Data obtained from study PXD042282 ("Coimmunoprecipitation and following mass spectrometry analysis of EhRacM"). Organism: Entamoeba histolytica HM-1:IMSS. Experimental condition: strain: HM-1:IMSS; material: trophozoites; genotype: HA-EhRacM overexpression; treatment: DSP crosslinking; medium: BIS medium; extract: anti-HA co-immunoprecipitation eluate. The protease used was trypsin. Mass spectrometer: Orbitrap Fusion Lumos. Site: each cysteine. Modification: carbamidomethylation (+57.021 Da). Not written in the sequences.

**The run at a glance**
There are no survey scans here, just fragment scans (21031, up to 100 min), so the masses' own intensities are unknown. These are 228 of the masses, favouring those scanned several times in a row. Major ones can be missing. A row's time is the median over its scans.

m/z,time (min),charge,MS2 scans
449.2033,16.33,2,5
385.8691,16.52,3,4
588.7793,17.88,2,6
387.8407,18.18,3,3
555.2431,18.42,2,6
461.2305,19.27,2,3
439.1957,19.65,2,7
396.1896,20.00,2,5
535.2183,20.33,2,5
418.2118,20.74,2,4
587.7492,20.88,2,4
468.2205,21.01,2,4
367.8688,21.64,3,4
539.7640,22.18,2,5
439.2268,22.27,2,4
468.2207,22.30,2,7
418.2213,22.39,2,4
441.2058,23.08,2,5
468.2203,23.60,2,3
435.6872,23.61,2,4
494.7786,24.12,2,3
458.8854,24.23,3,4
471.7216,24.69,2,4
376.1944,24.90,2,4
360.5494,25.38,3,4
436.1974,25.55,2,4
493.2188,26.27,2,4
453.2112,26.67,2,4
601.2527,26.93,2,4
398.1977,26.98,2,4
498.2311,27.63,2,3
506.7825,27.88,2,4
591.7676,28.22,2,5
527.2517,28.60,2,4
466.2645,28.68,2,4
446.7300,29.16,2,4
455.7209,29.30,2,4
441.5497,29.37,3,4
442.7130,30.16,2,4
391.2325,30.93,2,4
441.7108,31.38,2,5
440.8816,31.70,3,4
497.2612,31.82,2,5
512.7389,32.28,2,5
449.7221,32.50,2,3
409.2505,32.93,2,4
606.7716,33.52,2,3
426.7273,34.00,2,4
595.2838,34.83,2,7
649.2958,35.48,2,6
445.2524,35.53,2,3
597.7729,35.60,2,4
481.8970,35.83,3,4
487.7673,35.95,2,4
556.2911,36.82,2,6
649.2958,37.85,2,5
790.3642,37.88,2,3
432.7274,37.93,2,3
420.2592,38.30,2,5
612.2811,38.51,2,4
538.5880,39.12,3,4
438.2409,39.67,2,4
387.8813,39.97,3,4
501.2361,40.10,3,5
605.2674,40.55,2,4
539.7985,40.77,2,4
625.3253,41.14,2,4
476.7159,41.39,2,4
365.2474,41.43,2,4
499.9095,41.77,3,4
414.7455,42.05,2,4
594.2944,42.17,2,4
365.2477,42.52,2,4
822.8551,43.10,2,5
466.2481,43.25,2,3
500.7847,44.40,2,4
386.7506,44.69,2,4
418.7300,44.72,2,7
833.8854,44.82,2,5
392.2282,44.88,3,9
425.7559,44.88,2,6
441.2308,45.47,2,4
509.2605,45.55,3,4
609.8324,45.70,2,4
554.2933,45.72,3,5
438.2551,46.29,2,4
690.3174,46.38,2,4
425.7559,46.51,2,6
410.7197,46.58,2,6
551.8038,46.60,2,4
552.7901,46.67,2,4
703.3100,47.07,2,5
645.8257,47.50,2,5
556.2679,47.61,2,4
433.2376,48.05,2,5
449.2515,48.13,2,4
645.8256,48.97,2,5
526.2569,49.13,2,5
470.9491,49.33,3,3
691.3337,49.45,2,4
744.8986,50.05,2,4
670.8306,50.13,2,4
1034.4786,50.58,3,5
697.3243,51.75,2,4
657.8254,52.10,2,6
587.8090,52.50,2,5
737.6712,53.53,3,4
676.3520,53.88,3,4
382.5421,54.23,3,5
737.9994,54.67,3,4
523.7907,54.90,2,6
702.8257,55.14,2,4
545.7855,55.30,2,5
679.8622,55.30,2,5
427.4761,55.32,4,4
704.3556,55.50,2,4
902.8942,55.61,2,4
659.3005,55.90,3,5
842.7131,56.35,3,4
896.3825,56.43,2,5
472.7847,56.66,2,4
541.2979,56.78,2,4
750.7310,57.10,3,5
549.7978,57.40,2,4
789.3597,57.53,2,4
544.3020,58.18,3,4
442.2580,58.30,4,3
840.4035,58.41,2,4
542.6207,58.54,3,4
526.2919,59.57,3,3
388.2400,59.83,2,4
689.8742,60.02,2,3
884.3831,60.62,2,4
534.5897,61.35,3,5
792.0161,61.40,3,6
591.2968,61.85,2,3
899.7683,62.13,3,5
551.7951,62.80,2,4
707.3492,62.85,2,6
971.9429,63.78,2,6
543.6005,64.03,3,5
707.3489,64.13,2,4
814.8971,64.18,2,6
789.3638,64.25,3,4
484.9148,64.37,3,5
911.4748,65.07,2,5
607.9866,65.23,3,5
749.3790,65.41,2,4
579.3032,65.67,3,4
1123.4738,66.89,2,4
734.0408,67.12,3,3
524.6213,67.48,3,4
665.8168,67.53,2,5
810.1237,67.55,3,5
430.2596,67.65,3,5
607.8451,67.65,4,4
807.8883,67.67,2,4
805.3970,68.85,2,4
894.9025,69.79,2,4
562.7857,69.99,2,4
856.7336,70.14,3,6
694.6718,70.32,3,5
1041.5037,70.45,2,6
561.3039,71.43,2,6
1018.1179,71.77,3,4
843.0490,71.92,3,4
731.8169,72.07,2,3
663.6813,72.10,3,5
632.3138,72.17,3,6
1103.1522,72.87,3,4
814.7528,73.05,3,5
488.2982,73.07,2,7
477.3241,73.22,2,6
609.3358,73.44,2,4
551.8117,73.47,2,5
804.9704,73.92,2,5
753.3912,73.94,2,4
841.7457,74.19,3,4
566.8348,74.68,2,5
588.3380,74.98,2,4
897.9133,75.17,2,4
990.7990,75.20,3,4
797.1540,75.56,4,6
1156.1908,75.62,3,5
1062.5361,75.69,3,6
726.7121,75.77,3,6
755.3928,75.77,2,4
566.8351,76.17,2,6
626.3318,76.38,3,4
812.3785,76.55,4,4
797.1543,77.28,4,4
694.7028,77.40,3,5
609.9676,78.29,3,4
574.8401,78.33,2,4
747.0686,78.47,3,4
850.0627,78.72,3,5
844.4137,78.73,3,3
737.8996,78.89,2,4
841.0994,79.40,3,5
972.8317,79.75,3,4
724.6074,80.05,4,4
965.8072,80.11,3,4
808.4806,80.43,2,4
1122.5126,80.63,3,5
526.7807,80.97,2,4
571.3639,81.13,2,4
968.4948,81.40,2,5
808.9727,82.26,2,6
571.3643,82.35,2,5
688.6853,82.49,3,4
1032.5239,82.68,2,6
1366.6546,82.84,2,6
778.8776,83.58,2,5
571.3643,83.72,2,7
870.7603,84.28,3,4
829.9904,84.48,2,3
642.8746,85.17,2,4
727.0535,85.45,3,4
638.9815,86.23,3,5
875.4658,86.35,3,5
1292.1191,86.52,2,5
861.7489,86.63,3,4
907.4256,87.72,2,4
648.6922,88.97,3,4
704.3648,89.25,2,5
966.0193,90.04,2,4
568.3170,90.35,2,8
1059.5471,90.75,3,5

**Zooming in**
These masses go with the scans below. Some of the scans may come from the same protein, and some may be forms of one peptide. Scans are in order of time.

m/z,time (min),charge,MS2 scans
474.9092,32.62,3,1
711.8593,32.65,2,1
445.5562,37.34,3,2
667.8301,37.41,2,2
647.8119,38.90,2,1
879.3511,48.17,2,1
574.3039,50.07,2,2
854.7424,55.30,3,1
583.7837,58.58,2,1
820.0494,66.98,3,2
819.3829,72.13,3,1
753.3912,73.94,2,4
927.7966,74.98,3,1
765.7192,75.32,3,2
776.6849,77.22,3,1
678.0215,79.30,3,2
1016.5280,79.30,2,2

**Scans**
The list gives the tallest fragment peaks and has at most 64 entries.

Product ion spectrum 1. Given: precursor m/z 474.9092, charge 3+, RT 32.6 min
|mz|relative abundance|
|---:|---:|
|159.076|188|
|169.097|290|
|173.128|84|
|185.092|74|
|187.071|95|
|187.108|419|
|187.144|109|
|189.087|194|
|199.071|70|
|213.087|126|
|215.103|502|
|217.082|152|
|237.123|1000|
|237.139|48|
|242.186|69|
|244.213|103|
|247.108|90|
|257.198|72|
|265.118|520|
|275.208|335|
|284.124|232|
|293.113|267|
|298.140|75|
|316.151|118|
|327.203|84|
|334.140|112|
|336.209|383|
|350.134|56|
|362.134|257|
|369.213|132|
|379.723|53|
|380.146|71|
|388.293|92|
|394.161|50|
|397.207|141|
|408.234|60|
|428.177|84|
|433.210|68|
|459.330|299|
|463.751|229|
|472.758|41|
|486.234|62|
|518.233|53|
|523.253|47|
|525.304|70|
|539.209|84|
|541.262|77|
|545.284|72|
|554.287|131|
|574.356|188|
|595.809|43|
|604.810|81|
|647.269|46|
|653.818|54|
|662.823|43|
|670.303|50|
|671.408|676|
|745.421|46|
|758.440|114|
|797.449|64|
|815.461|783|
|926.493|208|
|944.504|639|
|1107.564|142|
Rank 1: VDTYEGSPDAIKK [secure]
Identified fragments: 159.076: int. EG-CO, 185.092: int. SP, 187.071: int. EG, 187.108: a(2), 189.087: int. DT-CO, 199.071: int. DT-H2O, 213.087: int. PD, 215.103: b(2), 217.082: int. DT, 237.123: int. TY-CO, 242.186: int. IK, 247.108: int. TY-H2O, 257.198: y(2)-H2O, 265.118: int. TY, 275.208: y(2), 284.124: int. PDA, 293.113: int. YE, 298.140: b(3)-H2O, 316.151: b(3), 327.203: y(6)-H2O^2, 336.209: y(6)^2, 350.134: int. YEG, 362.134: int. DTY-H2O, 379.723: y(7)^2, 380.146: int. DTY, 388.293: y(3), 394.161: int. TYE, 397.207: int. PDAI, 408.234: y(8)^2, 459.330: y(4), 463.751: y(9)-H2O^2, 472.758: y(9)^2, 525.304: int. PDAIK, 545.284: y(10)-H2O^2, 554.287: y(10)^2, 574.356: y(5), 595.809: y(11)-H2O^2, 604.810: y(11)^2, 647.269: b(6)-H2O, 653.818: y(12)-NH3^2, 671.408: y(6), 758.440: y(7), 797.449: y(8)-H2O, 815.461: y(8), 926.493: y(9)-H2O, 944.504: y(9), 1107.564: y(10)

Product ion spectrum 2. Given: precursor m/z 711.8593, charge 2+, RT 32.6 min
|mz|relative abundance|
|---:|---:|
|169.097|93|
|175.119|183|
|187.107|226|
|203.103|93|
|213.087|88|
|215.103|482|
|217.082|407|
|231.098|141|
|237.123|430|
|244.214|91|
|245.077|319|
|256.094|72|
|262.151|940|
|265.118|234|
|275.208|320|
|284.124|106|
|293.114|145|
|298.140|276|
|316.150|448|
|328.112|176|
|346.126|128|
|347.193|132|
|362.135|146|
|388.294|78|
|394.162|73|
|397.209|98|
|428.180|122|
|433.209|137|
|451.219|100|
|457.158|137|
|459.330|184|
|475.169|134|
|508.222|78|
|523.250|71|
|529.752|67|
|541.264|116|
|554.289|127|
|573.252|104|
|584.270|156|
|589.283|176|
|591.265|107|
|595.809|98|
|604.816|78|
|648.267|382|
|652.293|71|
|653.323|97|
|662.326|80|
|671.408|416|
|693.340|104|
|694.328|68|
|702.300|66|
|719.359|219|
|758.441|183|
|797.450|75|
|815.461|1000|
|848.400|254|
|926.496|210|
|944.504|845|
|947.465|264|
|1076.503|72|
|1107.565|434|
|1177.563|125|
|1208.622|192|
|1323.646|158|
The same neutral mass as scan 1, at another charge and at about the same time. Shared peaks include scan 1's y(4), y(6), y(7), y(8), y(9), y(10), y(10)^2 and y(11)^2.
Rank 1: VDTYEGSPDAIKK [secure]
Identified fragments: 187.107: a(2), 213.087: int. PD, 215.103: b(2), 217.082: int. DT, 237.123: int. TY-CO, 265.118: int. TY, 275.208: y(2), 284.124: int. PDA, 293.114: int. YE, 298.140: b(3)-H2O, 316.150: b(3), 388.294: y(3), 394.162: int. TYE, 397.209: int. PDAI, 459.330: y(4), 554.289: y(10)^2, 595.809: y(11)-H2O^2, 604.816: y(11)^2, 653.323: y(12)-H2O^2, 662.326: y(12)^2, 671.408: y(6), 758.441: y(7), 797.450: y(8)-H2O, 815.461: y(8), 926.496: y(9)-H2O, 944.504: y(9), 1107.565: y(10), 1208.622: y(11), 1323.646: y(12)

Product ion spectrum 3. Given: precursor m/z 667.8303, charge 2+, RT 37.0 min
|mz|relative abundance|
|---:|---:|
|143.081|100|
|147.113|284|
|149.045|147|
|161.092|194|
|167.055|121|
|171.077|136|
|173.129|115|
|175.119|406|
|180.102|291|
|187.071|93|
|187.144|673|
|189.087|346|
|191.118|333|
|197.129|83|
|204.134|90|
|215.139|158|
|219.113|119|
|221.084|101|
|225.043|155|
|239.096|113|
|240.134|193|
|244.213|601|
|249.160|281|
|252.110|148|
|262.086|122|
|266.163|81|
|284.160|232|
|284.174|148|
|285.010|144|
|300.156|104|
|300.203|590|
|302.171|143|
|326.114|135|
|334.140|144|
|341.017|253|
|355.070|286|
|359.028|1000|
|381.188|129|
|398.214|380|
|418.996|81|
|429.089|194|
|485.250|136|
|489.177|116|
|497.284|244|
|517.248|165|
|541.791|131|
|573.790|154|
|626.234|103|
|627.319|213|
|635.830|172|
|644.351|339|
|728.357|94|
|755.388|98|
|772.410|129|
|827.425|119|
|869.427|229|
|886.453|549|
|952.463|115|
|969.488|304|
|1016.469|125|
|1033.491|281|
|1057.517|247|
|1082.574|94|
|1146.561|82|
Rank 1: TSLM[Oxidation]NQFVNHK [secure]
Identified fragments: 147.113: y(1), 161.092: a(2), 171.077: b(2)-H2O, 189.087: b(2), 266.163: y(2)-H2O, 284.160: b(3)-H2O, 284.174: y(2), 302.171: b(3), 381.188: y(3)-NH3, 398.214: y(3), 485.250: y(8)-CH4SO^2, 497.284: y(4), 517.248: y(8)^2, 541.791: y(9)-CH4SO^2, 573.790: y(9)^2, 627.319: y(5)-NH3, 635.830: precursor-CH4SO^2, 644.351: y(5), 755.388: y(6)-NH3, 772.410: y(6), 869.427: y(7)-NH3, 886.453: y(7), 969.488: y(8)-CH4SO, 1016.469: y(8)-NH3, 1033.491: y(8), 1082.574: y(9)-CH4SO

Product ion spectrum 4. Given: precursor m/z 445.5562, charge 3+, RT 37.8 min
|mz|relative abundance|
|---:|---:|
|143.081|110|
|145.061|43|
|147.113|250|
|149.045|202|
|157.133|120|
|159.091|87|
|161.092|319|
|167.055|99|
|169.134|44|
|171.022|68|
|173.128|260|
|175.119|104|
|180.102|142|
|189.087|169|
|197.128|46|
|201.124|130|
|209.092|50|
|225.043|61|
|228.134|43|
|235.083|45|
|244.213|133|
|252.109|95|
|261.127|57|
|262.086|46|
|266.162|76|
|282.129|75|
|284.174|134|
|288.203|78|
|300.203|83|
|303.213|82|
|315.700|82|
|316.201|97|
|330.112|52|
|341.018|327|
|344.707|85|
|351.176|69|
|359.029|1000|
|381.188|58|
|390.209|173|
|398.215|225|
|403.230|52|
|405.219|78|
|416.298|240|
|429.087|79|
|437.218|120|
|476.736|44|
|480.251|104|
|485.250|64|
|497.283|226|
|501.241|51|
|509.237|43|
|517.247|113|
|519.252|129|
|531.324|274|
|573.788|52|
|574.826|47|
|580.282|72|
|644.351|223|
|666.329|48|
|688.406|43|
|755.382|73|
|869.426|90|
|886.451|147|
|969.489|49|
The same neutral mass as scan 3, at another charge. Recurring here: scan 3's y(1), y(2), y(3), y(4), y(5), y(7), y(8)^2 and y(9)^2.
Rank 1: TSLM[Oxidation]NQFVNHK [secure]
Identified fragments: 147.113: y(1), 161.092: a(2), 189.087: b(2), 266.162: y(2)-H2O, 284.174: y(2), 351.176: int. VNH, 381.188: y(3)-NH3, 398.215: y(3), 480.251: y(4)-NH3, 485.250: y(8)-CH4SO^2, 497.283: y(4), 517.247: y(8)^2, 573.788: y(9)^2, 644.351: y(5), 755.382: y(6)-NH3, 869.426: y(7)-NH3, 886.451: y(7), 969.489: y(8)-CH4SO

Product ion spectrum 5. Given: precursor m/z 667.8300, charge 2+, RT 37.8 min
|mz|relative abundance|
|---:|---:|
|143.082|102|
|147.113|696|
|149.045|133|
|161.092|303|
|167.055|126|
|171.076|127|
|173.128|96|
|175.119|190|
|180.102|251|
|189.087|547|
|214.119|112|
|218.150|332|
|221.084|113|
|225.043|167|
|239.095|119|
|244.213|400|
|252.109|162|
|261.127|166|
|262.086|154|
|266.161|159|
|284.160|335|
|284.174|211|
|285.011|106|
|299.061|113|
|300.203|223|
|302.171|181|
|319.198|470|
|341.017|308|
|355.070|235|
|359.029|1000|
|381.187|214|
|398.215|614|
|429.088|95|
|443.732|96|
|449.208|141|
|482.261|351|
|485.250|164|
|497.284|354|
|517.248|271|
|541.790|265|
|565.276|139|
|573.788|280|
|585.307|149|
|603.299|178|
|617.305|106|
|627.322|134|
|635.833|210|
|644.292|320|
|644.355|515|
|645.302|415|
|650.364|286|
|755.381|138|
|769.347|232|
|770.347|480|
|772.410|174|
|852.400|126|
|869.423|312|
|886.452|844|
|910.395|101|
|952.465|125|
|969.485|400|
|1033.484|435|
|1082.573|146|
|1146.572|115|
The same precursor as scan 3. The peaks in common include scan 3's y(3), y(4), y(5), y(6), y(7), y(8), y(8)^2 and y(9)^2.
Rank 1: TSLM[Oxidation]NQFVNHK [secure]
Identified fragments: 147.113: y(1), 161.092: a(2), 171.076: b(2)-H2O, 189.087: b(2), 214.119: int. VN, 252.109: int. NH, 261.127: int. LM[Oxidation], 262.086: int. M[Oxidation]N, 266.161: y(2)-H2O, 284.160: b(3)-H2O, 284.174: y(2), 302.171: b(3), 381.187: y(3)-NH3, 398.215: y(3), 443.732: y(7)^2, 449.208: b(4), 485.250: y(8)-CH4SO^2, 497.284: y(4), 517.248: y(8)^2, 541.790: y(9)-CH4SO^2, 565.276: y(9)-NH3^2, 573.788: y(9)^2, 585.307: y(10)-CH4SO^2, 617.305: y(10)^2, 627.322: y(5)-NH3, 635.833: precursor-CH4SO^2, 644.355: y(5), 755.381: y(6)-NH3, 772.410: y(6), 869.423: y(7)-NH3, 886.452: y(7), 969.485: y(8)-CH4SO, 1033.484: y(8), 1082.573: y(9)-CH4SO, 1146.572: y(9)

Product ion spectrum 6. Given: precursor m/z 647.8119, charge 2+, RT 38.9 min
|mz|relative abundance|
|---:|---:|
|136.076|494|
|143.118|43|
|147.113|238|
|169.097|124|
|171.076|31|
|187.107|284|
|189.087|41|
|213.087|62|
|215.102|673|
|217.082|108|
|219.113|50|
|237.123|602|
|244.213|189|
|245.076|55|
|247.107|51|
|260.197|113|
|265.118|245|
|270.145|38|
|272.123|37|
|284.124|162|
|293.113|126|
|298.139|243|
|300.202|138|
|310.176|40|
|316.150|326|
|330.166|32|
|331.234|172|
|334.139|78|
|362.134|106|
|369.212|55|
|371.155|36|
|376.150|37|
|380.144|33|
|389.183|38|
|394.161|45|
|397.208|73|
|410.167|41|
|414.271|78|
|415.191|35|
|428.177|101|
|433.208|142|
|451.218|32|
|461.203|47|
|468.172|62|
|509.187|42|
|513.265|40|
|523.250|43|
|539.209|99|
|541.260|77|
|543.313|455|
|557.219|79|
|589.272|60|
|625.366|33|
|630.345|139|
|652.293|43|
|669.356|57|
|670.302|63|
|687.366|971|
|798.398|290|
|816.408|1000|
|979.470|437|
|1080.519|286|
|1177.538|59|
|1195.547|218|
Relative to scan 2, this peptide measures about 128.09 Da lighter. Shared peaks include that scan's b(2) and b(3). Shifted by that mass: scan 2's y(2) to 147.113 (y(1) here), y(3) to 260.197 (y(2) here), y(4) to 331.234 (y(3) here), y(6) to 543.313 (y(5) here), y(7) to 630.345 (y(6) here).
Rank 1: VDTYEGSPDAIK [secure]
Identified fragments: 136.076: immonium Y, 147.113: y(1), 187.107: a(2), 189.087: int. DT-CO, 213.087: int. PD, 215.102: b(2), 217.082: int. DT, 237.123: int. TY-CO, 247.107: int. TY-H2O, 260.197: y(2), 265.118: int. TY, 284.124: int. PDA, 293.113: int. YE, 298.139: b(3)-H2O, 316.150: b(3), 331.234: y(3), 362.134: int. DTY-H2O, 371.155: int. EGSP, 376.150: int. TYE-H2O, 380.144: int. DTY, 394.161: int. TYE, 397.208: int. PDAI, 461.203: b(4)-H2O, 509.187: int. DTYE, 543.313: y(5), 589.272: y(11)-H2O^2, 630.345: y(6), 669.356: y(7)-H2O, 687.366: y(7), 798.398: y(8)-H2O, 816.408: y(8), 979.470: y(9), 1080.519: y(10), 1177.538: y(11)-H2O, 1195.547: y(11)

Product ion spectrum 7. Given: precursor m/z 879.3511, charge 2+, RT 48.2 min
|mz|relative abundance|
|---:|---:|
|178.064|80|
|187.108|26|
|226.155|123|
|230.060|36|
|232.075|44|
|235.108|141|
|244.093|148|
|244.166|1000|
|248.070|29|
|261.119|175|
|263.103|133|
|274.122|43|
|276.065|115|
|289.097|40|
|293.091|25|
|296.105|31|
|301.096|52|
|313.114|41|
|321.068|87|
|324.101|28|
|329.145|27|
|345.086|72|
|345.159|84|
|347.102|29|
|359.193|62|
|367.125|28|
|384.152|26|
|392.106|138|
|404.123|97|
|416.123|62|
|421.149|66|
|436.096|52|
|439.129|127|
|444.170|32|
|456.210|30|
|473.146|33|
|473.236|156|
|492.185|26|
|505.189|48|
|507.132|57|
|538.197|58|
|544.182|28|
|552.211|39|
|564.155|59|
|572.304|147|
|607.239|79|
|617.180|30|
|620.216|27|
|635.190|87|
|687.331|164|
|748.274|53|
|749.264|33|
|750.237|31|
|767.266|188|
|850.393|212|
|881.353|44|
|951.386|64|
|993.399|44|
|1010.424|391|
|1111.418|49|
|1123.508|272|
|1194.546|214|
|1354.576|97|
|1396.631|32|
Rank 1: GADCCALCYDVNDPK [secure]
Identified fragments: 226.155: y(2)-H2O, 232.075: int. CA, 244.093: b(3), 244.166: y(2), 248.070: int. DC-CO, 274.122: int. LC, 276.065: int. DC, 296.105: int. CY-CO, 321.068: int. CC, 324.101: int. CY, 329.145: int. DVN, 345.159: int. CAL, 347.102: int. ADC, 359.193: y(3), 392.106: int. CCA, 404.123: b(4), 436.096: int. DCC, 439.129: int. CYD, 444.170: int. DVND, 456.210: y(4)-NH3, 473.236: y(4), 505.189: int. CCAL, 507.132: int. ADCC, 538.197: int. CYDV, 552.211: int. LCYD, 564.155: b(5), 572.304: y(5), 617.180: b(6)-H2O, 635.190: b(6), 687.331: y(6), 748.274: b(7), 850.393: y(7), 993.399: y(8)-NH3, 1010.424: y(8), 1123.508: y(9), 1194.546: y(10), 1354.576: y(11)

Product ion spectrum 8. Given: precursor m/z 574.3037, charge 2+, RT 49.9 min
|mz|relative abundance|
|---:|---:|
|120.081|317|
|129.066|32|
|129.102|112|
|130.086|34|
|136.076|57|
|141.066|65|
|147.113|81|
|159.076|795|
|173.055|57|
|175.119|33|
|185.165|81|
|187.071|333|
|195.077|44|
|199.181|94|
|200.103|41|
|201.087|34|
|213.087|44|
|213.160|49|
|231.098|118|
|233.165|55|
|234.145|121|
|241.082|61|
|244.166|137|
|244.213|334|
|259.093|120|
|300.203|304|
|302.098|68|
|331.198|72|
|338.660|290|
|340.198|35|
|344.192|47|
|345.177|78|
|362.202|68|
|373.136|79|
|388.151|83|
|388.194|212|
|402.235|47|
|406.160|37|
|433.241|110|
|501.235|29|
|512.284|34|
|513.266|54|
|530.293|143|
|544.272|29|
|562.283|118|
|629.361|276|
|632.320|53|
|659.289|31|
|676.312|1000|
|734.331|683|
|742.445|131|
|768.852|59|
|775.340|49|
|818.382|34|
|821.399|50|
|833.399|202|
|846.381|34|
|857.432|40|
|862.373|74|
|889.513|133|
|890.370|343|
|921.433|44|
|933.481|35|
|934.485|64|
Rank 1: EEFLVQASPK [secure]
Identified fragments: 120.081: immonium F, 129.102: y(1)-H2O, 130.086: y(1)-NH3, 147.113: y(1), 231.098: a(2), 241.082: b(2)-H2O, 244.166: y(2), 259.093: b(2), 331.198: y(3), 388.151: b(3)-H2O, 402.235: y(4), 406.160: b(3), 501.235: b(4)-H2O, 512.284: y(5)-H2O, 513.266: y(5)-NH3, 530.293: y(5), 629.361: y(6), 742.445: y(7), 889.513: y(8)

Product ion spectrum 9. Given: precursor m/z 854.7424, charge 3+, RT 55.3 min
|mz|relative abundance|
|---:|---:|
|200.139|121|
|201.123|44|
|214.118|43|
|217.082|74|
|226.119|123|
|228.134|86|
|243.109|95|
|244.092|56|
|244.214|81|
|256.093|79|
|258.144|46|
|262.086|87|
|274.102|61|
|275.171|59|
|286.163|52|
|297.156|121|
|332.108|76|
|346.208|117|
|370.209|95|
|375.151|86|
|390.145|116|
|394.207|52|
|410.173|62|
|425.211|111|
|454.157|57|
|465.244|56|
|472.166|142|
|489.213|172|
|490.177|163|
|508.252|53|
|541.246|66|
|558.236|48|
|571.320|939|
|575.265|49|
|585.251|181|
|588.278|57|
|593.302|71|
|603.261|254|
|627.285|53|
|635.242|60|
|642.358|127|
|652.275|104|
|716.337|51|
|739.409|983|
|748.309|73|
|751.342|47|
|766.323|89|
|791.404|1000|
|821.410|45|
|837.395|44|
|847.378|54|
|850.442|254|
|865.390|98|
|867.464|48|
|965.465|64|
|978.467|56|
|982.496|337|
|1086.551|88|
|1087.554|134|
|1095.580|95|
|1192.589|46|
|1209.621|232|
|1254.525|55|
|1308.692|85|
Rank 1: GTDTDIYVM[Oxidation]NQVNIDQPAPQAQK [secure]
Identified fragments: 200.139: int. QV-CO, 214.118: int. VN, 217.082: int. TD, 226.119: int. QP, 228.134: int. QV, 243.109: int. NQ, 244.092: int. DQ, 256.093: b(3)-H2O, 258.144: y(2)-NH3, 262.086: int. M[Oxidation]N, 274.102: b(3), 275.171: y(2), 286.163: y(5)^2, 297.156: int. QPA, 332.108: int. DTD, 346.208: y(3), 370.209: y(7)^2, 375.151: b(4), 390.145: int. M[Oxidation]NQ, 394.207: int. QPAP, 410.173: int. YVM[Oxidation], 425.211: int. PQAQ, 465.244: int. PAPQA, 472.166: b(5)-H2O, 489.213: int. VM[Oxidation]NQ, 490.177: b(5), 571.320: y(5), 575.265: a(6), 585.251: b(6)-H2O, 593.302: int. PAPQAQ, 603.261: b(6), 642.358: y(6), 739.409: y(7), 748.309: b(7)-H2O, 766.323: b(7), 837.395: a(8), 847.378: b(8)-H2O, 850.442: y(8)-NH3, 865.390: b(8), 867.464: y(8), 965.465: y(9)-NH3, 982.496: y(9), 1095.580: y(10), 1192.589: y(11)-NH3, 1209.621: y(11), 1254.525: b(11), 1308.692: y(12)

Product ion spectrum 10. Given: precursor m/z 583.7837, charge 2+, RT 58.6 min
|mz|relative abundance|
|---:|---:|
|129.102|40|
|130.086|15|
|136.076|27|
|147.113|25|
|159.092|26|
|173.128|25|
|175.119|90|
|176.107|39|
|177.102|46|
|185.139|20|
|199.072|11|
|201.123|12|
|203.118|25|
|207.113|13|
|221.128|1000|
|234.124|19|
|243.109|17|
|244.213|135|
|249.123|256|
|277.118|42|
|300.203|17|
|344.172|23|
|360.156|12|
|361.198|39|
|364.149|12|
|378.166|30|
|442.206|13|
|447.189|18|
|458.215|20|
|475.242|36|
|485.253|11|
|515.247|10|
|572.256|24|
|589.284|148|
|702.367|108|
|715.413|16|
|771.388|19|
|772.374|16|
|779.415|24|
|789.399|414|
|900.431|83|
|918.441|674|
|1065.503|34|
Rank 1: TFESLNNWR [secure]
Identified fragments: 159.092: immonium W, 173.128: int. SL-CO, 175.119: y(1), 201.123: int. SL, 221.128: a(2), 249.123: b(2), 277.118: int. FE, 344.172: y(2)-NH3, 360.156: b(3)-H2O, 361.198: y(2), 364.149: int. FES, 378.166: b(3), 447.189: b(4)-H2O, 458.215: y(3)-NH3, 475.242: y(3), 572.256: y(4)-NH3, 589.284: y(4), 702.367: y(5), 771.388: y(6)-H2O, 772.374: y(6)-NH3, 789.399: y(6), 900.431: y(7)-H2O, 918.441: y(7), 1065.503: y(8)

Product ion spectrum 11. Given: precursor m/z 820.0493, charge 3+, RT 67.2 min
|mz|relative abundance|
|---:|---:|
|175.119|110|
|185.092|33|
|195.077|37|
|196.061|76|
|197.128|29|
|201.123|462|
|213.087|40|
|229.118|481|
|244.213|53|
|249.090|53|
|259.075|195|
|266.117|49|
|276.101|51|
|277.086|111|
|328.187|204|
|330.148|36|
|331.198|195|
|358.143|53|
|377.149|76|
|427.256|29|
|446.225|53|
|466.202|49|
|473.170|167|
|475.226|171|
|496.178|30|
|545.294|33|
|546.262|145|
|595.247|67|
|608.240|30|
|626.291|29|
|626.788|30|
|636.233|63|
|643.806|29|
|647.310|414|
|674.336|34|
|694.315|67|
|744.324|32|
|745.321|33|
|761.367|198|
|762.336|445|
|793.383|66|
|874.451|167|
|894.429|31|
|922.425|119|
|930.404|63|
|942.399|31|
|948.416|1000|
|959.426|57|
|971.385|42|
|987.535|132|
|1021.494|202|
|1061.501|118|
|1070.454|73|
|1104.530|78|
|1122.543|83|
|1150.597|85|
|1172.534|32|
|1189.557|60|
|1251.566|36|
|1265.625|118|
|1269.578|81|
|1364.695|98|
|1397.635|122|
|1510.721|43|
Rank 1: DLVVDNHEVTM[Oxidation]QIWDTAGNER [secure]
Identified fragments: 175.119: y(1), 201.123: a(2), 229.118: b(2), 249.090: int. TM[Oxidation], 276.101: int. M[Oxidation]Q, 328.187: b(3), 377.149: int. TM[Oxidation]Q, 427.256: b(4), 466.202: y(8)-NH3^2, 475.226: y(4), 496.178: int. DNHE, 546.262: y(5), 626.291: b(11)-H2O^2, 626.788: b(11)-H2O^2 13C, 647.310: y(6), 744.324: y(7)-H2O, 762.336: y(7), 793.383: b(7), 894.429: a(8), 922.425: b(8), 930.404: y(8)-H2O, 948.416: y(8), 1021.494: b(9), 1061.501: y(9), 1104.530: b(10)-H2O, 1122.543: b(10), 1172.534: y(10)-NH3, 1189.557: y(10), 1251.566: b(11)-H2O, 1269.578: b(11), 1397.635: b(12), 1510.721: b(13)
Probably mixed in: EM[Oxidation]VDYLISEVDPSK, charge 2, m/z 820.89; its peaks: 277.086: b(2), 331.198: y(3), 446.225: y(4), 545.294: y(5), 674.336: y(6), 761.367: y(7), 874.451: y(8), 987.535: y(9), 1150.597: y(10), 1265.625: y(11), 1364.695: y(12)

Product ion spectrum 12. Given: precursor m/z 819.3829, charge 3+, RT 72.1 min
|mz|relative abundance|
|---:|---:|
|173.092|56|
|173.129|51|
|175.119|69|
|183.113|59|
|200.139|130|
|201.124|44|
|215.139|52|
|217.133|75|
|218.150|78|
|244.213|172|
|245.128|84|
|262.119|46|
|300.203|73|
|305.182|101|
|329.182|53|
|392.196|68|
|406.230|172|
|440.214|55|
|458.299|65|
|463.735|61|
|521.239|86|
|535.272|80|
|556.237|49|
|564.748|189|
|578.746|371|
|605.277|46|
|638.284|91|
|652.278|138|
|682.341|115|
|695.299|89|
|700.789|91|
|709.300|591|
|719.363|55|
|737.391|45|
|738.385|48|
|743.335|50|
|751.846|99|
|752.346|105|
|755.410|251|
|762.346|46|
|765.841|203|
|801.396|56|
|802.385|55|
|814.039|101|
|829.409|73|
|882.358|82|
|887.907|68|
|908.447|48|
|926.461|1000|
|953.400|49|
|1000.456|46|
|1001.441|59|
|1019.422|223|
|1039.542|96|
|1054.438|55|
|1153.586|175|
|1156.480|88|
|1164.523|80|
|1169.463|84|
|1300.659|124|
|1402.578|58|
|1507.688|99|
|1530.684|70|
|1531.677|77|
Rank 1: KAEQWCSEHFNIPFFETSAK [secure]
Identified fragments: 183.113: b(2)-NH3, 200.139: b(2), 201.124: y(2)-NH3, 217.133: int. PF-CO, 218.150: y(2), 245.128: int. PF, 262.119: int. FN, 305.182: y(3), 329.182: b(3), 392.196: int. PFF, 406.230: y(4), 440.214: b(4)-NH3, 463.735: y(8)^2, 521.239: int. PFFE, 535.272: y(5), 578.746: b(9)^2, 652.278: b(10)^2, 682.341: y(6), 700.789: b(11)-NH3^2, 709.300: b(11)^2, 719.363: y(12)^2, 765.841: b(12)^2, 829.409: y(7), 887.907: b(14)^2, 908.447: y(8)-H2O, 926.461: y(8), 1000.456: y(16)^2, 1019.422: b(8), 1039.542: y(9), 1153.586: y(10), 1156.480: b(9), 1164.523: y(19)^2, 1300.659: y(11), 1530.684: b(12), 1531.677: b(12) 13C

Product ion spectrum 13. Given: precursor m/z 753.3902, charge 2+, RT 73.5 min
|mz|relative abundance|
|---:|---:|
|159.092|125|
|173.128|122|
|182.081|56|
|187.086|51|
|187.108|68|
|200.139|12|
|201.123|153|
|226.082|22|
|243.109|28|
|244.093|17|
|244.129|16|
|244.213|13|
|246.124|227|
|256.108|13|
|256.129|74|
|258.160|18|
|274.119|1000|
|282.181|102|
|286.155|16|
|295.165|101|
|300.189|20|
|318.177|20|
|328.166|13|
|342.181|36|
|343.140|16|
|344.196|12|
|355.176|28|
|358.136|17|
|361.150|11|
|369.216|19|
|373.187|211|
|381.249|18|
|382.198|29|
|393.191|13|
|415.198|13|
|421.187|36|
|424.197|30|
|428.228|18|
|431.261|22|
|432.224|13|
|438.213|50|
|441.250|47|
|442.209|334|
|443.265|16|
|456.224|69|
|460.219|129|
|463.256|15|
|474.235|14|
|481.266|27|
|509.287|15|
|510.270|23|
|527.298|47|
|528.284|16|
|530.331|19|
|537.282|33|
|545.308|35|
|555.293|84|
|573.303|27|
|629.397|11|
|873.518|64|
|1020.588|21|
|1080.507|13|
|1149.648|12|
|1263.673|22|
Rank 1: NQDQFPFVVLGNK [probable]
Identified fragments: 226.082: b(2)-NH3, 243.109: b(2), 244.129: y(2)-NH3, 318.177: y(3), 358.136: b(3), 431.261: y(4), 530.331: y(5), 629.397: y(6), 873.518: y(8), 1020.588: y(9), 1263.673: y(11)

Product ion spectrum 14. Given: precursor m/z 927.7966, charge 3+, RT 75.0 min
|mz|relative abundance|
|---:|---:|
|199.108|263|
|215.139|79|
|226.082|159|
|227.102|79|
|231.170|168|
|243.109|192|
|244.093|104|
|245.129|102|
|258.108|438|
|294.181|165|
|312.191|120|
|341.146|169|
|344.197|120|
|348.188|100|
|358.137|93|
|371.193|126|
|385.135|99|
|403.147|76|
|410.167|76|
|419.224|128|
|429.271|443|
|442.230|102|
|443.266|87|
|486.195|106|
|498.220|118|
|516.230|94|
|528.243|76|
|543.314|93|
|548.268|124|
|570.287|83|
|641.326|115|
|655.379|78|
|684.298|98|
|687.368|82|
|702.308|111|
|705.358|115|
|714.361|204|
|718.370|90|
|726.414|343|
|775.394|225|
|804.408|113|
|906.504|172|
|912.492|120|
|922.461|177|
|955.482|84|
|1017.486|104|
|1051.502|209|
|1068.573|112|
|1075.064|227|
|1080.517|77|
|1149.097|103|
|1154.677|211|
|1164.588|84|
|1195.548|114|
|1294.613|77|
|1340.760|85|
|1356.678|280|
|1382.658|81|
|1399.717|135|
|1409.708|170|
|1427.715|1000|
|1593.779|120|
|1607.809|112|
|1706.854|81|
Compared with scan 13, this peptide measures about 1275.60 Da heavier. Recurring here: that scan's b(2) and b(3). Shifted by that mass: that scan's y(3) to 1593.779 (y(15) here), y(4) to 1706.854 (y(16) here).
Rank 1: NQDQFPFVVLGNKVDTYEGSPDAIK [probable]
Identified fragments: 226.082: b(2)-NH3, 243.109: b(2), 358.137: b(3), 486.195: b(4), 543.314: y(5), 687.368: y(7), 1075.064: y(20)^2, 1080.517: y(10), 1195.548: y(11), 1294.613: y(12), 1593.779: y(15), 1706.854: y(16)

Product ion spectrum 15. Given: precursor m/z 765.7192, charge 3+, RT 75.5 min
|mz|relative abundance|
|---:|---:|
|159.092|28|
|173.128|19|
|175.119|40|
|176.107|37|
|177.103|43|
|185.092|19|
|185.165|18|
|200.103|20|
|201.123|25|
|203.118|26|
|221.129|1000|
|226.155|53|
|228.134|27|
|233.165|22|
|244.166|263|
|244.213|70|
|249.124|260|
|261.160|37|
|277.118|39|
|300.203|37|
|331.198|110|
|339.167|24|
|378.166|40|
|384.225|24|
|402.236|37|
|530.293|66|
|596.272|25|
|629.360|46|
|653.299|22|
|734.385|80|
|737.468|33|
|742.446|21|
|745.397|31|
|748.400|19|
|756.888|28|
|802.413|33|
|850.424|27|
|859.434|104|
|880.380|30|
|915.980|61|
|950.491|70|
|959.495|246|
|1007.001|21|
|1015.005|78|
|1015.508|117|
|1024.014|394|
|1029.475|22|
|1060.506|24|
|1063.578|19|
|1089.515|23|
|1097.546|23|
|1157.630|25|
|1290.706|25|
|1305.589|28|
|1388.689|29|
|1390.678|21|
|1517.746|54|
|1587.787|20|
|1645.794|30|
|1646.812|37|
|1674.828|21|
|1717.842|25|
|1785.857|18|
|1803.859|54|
Relative to scan 8, this peptide measures about 1147.54 Da heavier. Recurring here: scan 8's y(2), y(3), y(4), y(5), y(6) and y(7).
Rank 1: TFESLNNWREEFLVQASPK [secure]
Identified fragments: 159.092: immonium W, 173.128: int. SL-CO, 185.092: int. SP, 200.103: int. QA, 201.123: int. SL, 221.129: a(2), 226.155: y(2)-H2O, 228.134: int. LN, 233.165: int. FL-CO, 244.166: y(2), 249.124: b(2), 261.160: int. FL, 277.118: int. FE, 331.198: y(3), 378.166: b(3), 384.225: y(4)-H2O, 402.236: y(4), 530.293: y(5), 629.360: y(6), 742.446: y(7), 745.397: y(12)^2, 802.413: y(13)^2, 850.424: y(14)-H2O^2, 859.434: y(14)^2, 915.980: y(15)^2, 950.491: y(16)-H2O^2, 959.495: y(16)^2, 1015.005: y(17)-H2O^2, 1015.508: y(17)-NH3^2, 1024.014: y(17)^2, 1097.546: y(18)^2

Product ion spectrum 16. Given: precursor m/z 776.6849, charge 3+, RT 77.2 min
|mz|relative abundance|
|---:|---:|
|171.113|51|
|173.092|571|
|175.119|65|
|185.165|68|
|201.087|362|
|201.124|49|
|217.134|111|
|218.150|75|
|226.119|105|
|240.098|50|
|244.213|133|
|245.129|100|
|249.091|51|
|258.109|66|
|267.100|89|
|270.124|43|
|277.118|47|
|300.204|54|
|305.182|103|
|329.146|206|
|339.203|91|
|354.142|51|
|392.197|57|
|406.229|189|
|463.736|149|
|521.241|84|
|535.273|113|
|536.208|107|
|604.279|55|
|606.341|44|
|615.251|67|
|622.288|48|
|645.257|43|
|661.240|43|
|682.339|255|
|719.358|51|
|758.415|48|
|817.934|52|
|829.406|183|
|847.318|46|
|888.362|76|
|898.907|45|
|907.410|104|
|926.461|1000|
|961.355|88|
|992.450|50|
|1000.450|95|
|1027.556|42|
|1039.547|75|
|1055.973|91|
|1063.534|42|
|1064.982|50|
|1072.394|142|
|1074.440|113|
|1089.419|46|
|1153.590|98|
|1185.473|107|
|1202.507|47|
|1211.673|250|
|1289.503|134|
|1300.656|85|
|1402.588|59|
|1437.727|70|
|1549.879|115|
Against scan 12, the neutral mass is about 128.09 Da lighter. Recurring here: that scan's y(7), y(8), y(8)^2, y(9), y(10), y(11), y(12)^2 and y(16)^2. Moved by the same mass, divided by the ion's charge: scan 12's b(3) to 201.087 (b(2) here), b(11)^2 to 645.257 (b(10)^2 here), b(12) to 1402.588 (b(11) here).
Rank 1: AEQWCSEHFNIPFFETSAK [secure]
Identified fragments: 173.092: a(2), 201.087: b(2), 201.124: y(2)-NH3, 217.134: int. PF-CO, 218.150: y(2), 240.098: int. EQ-H2O, 245.129: int. PF, 258.109: int. EQ, 277.118: int. FE, 305.182: y(3), 329.146: b(3), 354.142: int. SEH, 392.197: int. PFF, 406.229: y(4), 463.736: y(8)^2, 521.241: int. PFFE, 535.273: y(5), 622.288: int. PFFET, 645.257: b(10)^2, 682.339: y(6), 719.358: y(12)^2, 829.406: y(7), 898.907: y(15)-NH3^2, 907.410: y(15)^2, 926.461: y(8), 1000.450: y(16)^2, 1039.547: y(9), 1055.973: y(17)-NH3^2, 1153.590: y(10), 1289.503: b(10), 1300.656: y(11), 1402.588: b(11), 1437.727: y(12)

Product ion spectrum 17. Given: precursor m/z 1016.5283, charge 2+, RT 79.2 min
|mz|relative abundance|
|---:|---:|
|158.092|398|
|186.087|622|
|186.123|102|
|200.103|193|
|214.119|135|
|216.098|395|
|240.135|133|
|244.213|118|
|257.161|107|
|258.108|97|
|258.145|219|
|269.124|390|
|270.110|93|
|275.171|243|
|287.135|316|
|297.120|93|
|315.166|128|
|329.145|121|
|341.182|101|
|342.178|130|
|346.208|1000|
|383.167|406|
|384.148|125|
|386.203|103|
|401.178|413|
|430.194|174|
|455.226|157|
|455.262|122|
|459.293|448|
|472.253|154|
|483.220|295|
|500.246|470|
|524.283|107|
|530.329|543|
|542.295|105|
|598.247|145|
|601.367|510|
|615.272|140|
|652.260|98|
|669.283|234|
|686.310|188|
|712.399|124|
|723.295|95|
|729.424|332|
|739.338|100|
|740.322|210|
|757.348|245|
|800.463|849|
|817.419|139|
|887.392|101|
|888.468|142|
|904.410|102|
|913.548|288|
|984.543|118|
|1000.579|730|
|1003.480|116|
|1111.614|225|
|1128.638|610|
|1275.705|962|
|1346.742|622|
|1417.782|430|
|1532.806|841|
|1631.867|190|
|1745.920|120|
Rank 1: NATNVDAAFQSIAQAAIAQK [secure]
Identified fragments: 158.092: a(2), 186.087: b(2), 186.123: int. NV-CO, 200.103: int. AQ, 214.119: int. NV, 216.098: int. TN, 257.161: y(2)-H2O, 258.108: int. DAA, 258.145: y(2)-NH3, 269.124: b(3)-H2O, 270.110: b(3)-NH3, 275.171: y(2), 287.135: b(3), 315.166: int. TNV, 329.145: int. NVD, 342.178: int. AQAA, 346.208: y(3), 383.167: b(4)-H2O, 384.148: b(4)-NH3, 386.203: int. ATNV, 401.178: b(4), 430.194: int. TNVD, 459.293: y(4), 472.253: a(5), 483.220: b(5)-NH3, 500.246: b(5), 530.329: y(5), 598.247: b(6)-NH3, 601.367: y(6), 615.272: b(6), 669.283: b(7)-NH3, 686.310: b(7), 712.399: y(7)-NH3, 729.424: y(7), 739.338: b(8)-H2O, 740.322: b(8)-NH3, 757.348: b(8), 800.463: y(8), 887.392: b(9)-NH3, 904.410: b(9), 913.548: y(9), 1000.579: y(10), 1111.614: y(11)-NH3, 1128.638: y(11), 1275.705: y(12), 1346.742: y(13), 1417.782: y(14), 1532.806: y(15), 1631.867: y(16), 1745.920: y(17)

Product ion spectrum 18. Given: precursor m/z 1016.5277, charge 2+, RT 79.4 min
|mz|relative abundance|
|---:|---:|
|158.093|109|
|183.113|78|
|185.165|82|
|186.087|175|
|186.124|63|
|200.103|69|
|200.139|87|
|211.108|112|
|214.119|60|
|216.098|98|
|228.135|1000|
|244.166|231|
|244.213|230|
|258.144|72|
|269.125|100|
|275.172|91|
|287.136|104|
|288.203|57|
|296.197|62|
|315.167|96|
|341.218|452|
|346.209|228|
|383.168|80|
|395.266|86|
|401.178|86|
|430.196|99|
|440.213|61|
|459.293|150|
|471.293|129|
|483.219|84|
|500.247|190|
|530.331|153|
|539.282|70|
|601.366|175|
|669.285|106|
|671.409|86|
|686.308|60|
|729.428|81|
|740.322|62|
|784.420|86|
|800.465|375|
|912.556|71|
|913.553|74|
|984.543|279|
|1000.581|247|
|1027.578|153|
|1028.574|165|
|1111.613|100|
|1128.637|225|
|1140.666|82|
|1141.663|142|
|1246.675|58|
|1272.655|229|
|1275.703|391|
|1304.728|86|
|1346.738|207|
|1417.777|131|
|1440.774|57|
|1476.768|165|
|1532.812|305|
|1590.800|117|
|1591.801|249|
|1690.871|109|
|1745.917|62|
The same precursor as scan 17 and at about the same time. The peaks in common include that scan's y(9), y(10), y(11), y(12), y(13), y(14), y(15) and y(17).
Rank 1: NATNVDAAFQSIAQAAIAQK [secure]
Identified fragments: 158.093: a(2), 186.087: b(2), 186.124: int. NV-CO, 200.103: int. AQ, 214.119: int. NV, 216.098: int. TN, 258.144: y(2)-NH3, 269.125: b(3)-H2O, 275.172: y(2), 287.136: b(3), 315.167: int. TNV, 346.209: y(3), 383.168: b(4)-H2O, 401.178: b(4), 430.196: int. TNVD, 459.293: y(4), 483.219: b(5)-NH3, 500.247: b(5), 530.331: y(5), 601.366: y(6), 669.285: b(7)-NH3, 686.308: b(7), 729.428: y(7), 740.322: b(8)-NH3, 800.465: y(8), 913.553: y(9), 1000.581: y(10), 1111.613: y(11)-NH3, 1128.637: y(11), 1275.703: y(12), 1346.738: y(13), 1417.777: y(14), 1532.812: y(15), 1745.917: y(17)

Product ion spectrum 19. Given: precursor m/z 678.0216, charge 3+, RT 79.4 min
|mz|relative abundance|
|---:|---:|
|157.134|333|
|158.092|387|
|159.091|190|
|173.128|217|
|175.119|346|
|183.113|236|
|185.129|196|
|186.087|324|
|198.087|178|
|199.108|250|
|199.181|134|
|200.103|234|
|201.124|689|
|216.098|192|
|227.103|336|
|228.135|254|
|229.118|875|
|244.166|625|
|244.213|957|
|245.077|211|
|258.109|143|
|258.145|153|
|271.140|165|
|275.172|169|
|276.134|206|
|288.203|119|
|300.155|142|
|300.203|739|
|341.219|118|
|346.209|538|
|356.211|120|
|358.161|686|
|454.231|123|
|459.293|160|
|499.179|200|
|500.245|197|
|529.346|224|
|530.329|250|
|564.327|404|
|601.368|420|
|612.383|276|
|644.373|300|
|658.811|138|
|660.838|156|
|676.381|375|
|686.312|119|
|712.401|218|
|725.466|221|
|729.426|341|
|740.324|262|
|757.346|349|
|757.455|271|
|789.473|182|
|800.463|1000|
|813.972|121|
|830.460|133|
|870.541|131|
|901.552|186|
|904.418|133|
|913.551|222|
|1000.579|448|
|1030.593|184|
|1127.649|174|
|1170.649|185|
The same neutral mass as scan 17, in a different charge state and at about the same time. Recurring here: that scan's y(3), y(4), y(5), y(6), y(7), y(8), y(9) and y(10).
Rank 1: NATNVDAAFQSIAQAAIAQK [secure]
Identified fragments: 158.092: a(2), 186.087: b(2), 258.109: int. DAA, 258.145: y(2)-NH3, 271.140: int. AQA, 275.172: y(2), 346.209: y(3), 459.293: y(4), 500.245: b(5), 530.329: y(5), 601.368: y(6), 686.312: b(7), 712.401: y(7)-NH3, 729.426: y(7), 740.324: b(8)-NH3, 757.346: b(8), 800.463: y(8), 904.418: b(9), 913.551: y(9), 1000.579: y(10)

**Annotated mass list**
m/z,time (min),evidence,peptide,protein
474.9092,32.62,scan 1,VDTYEGSPDAIKK,Small GTPase Rab7A (A0A8U0WPK6)
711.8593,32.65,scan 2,VDTYEGSPDAIKK,Small GTPase Rab7A (A0A8U0WPK6)
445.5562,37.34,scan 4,TSLM[Oxidation]NQFVNHK,Small GTPase Rab7A (A0A8U0WPK6)
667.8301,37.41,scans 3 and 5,TSLM[Oxidation]NQFVNHK,Small GTPase Rab7A (A0A8U0WPK6)
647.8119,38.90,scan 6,VDTYEGSPDAIK,Small GTPase Rab7A (A0A8U0WPK6)
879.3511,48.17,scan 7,GADCCALCYDVNDPK,Small GTPase Rab7A (A0A8U0WPK6)
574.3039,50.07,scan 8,EEFLVQASPK,Small GTPase Rab7A (A0A8U0WPK6)
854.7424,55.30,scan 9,GTDTDIYVM[Oxidation]NQVNIDQPAPQAQK,Small GTPase Rab7A (A0A8U0WPK6)
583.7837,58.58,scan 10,TFESLNNWR,Small GTPase Rab7A (A0A8U0WPK6)
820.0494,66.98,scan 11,DLVVDNHEVTM[Oxidation]QIWDTAGNER,Small GTPase Rab7A (A0A8U0WPK6)
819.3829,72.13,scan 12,KAEQWCSEHFNIPFFETSAK,Small GTPase Rab7A (A0A8U0WPK6)
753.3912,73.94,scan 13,NQDQFPFVVLGNK,Small GTPase Rab7A (A0A8U0WPK6)
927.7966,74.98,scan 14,NQDQFPFVVLGNKVDTYEGSPDAIK,Small GTPase Rab7A (A0A8U0WPK6)
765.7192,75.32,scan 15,TFESLNNWREEFLVQASPK,Small GTPase Rab7A (A0A8U0WPK6)
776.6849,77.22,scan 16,AEQWCSEHFNIPFFETSAK,Small GTPase Rab7A (A0A8U0WPK6)
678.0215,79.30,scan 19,NATNVDAAFQSIAQAAIAQK,Small GTPase Rab7A (A0A8U0WPK6)
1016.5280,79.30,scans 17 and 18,NATNVDAAFQSIAQAAIAQK,Small GTPase Rab7A (A0A8U0WPK6)

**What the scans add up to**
- Scans 1, 2, 3, 4, 5, 6, 7, 8, 9, 10, 11, 12, 13, 14, 15, 16, 17, 18 and 19: 14 peptides of Small GTPase Rab7A (EHI_192810, A0A8U0WPK6). These scans cover residues 21-31, 48-68 and 79-201 of its 206 residues.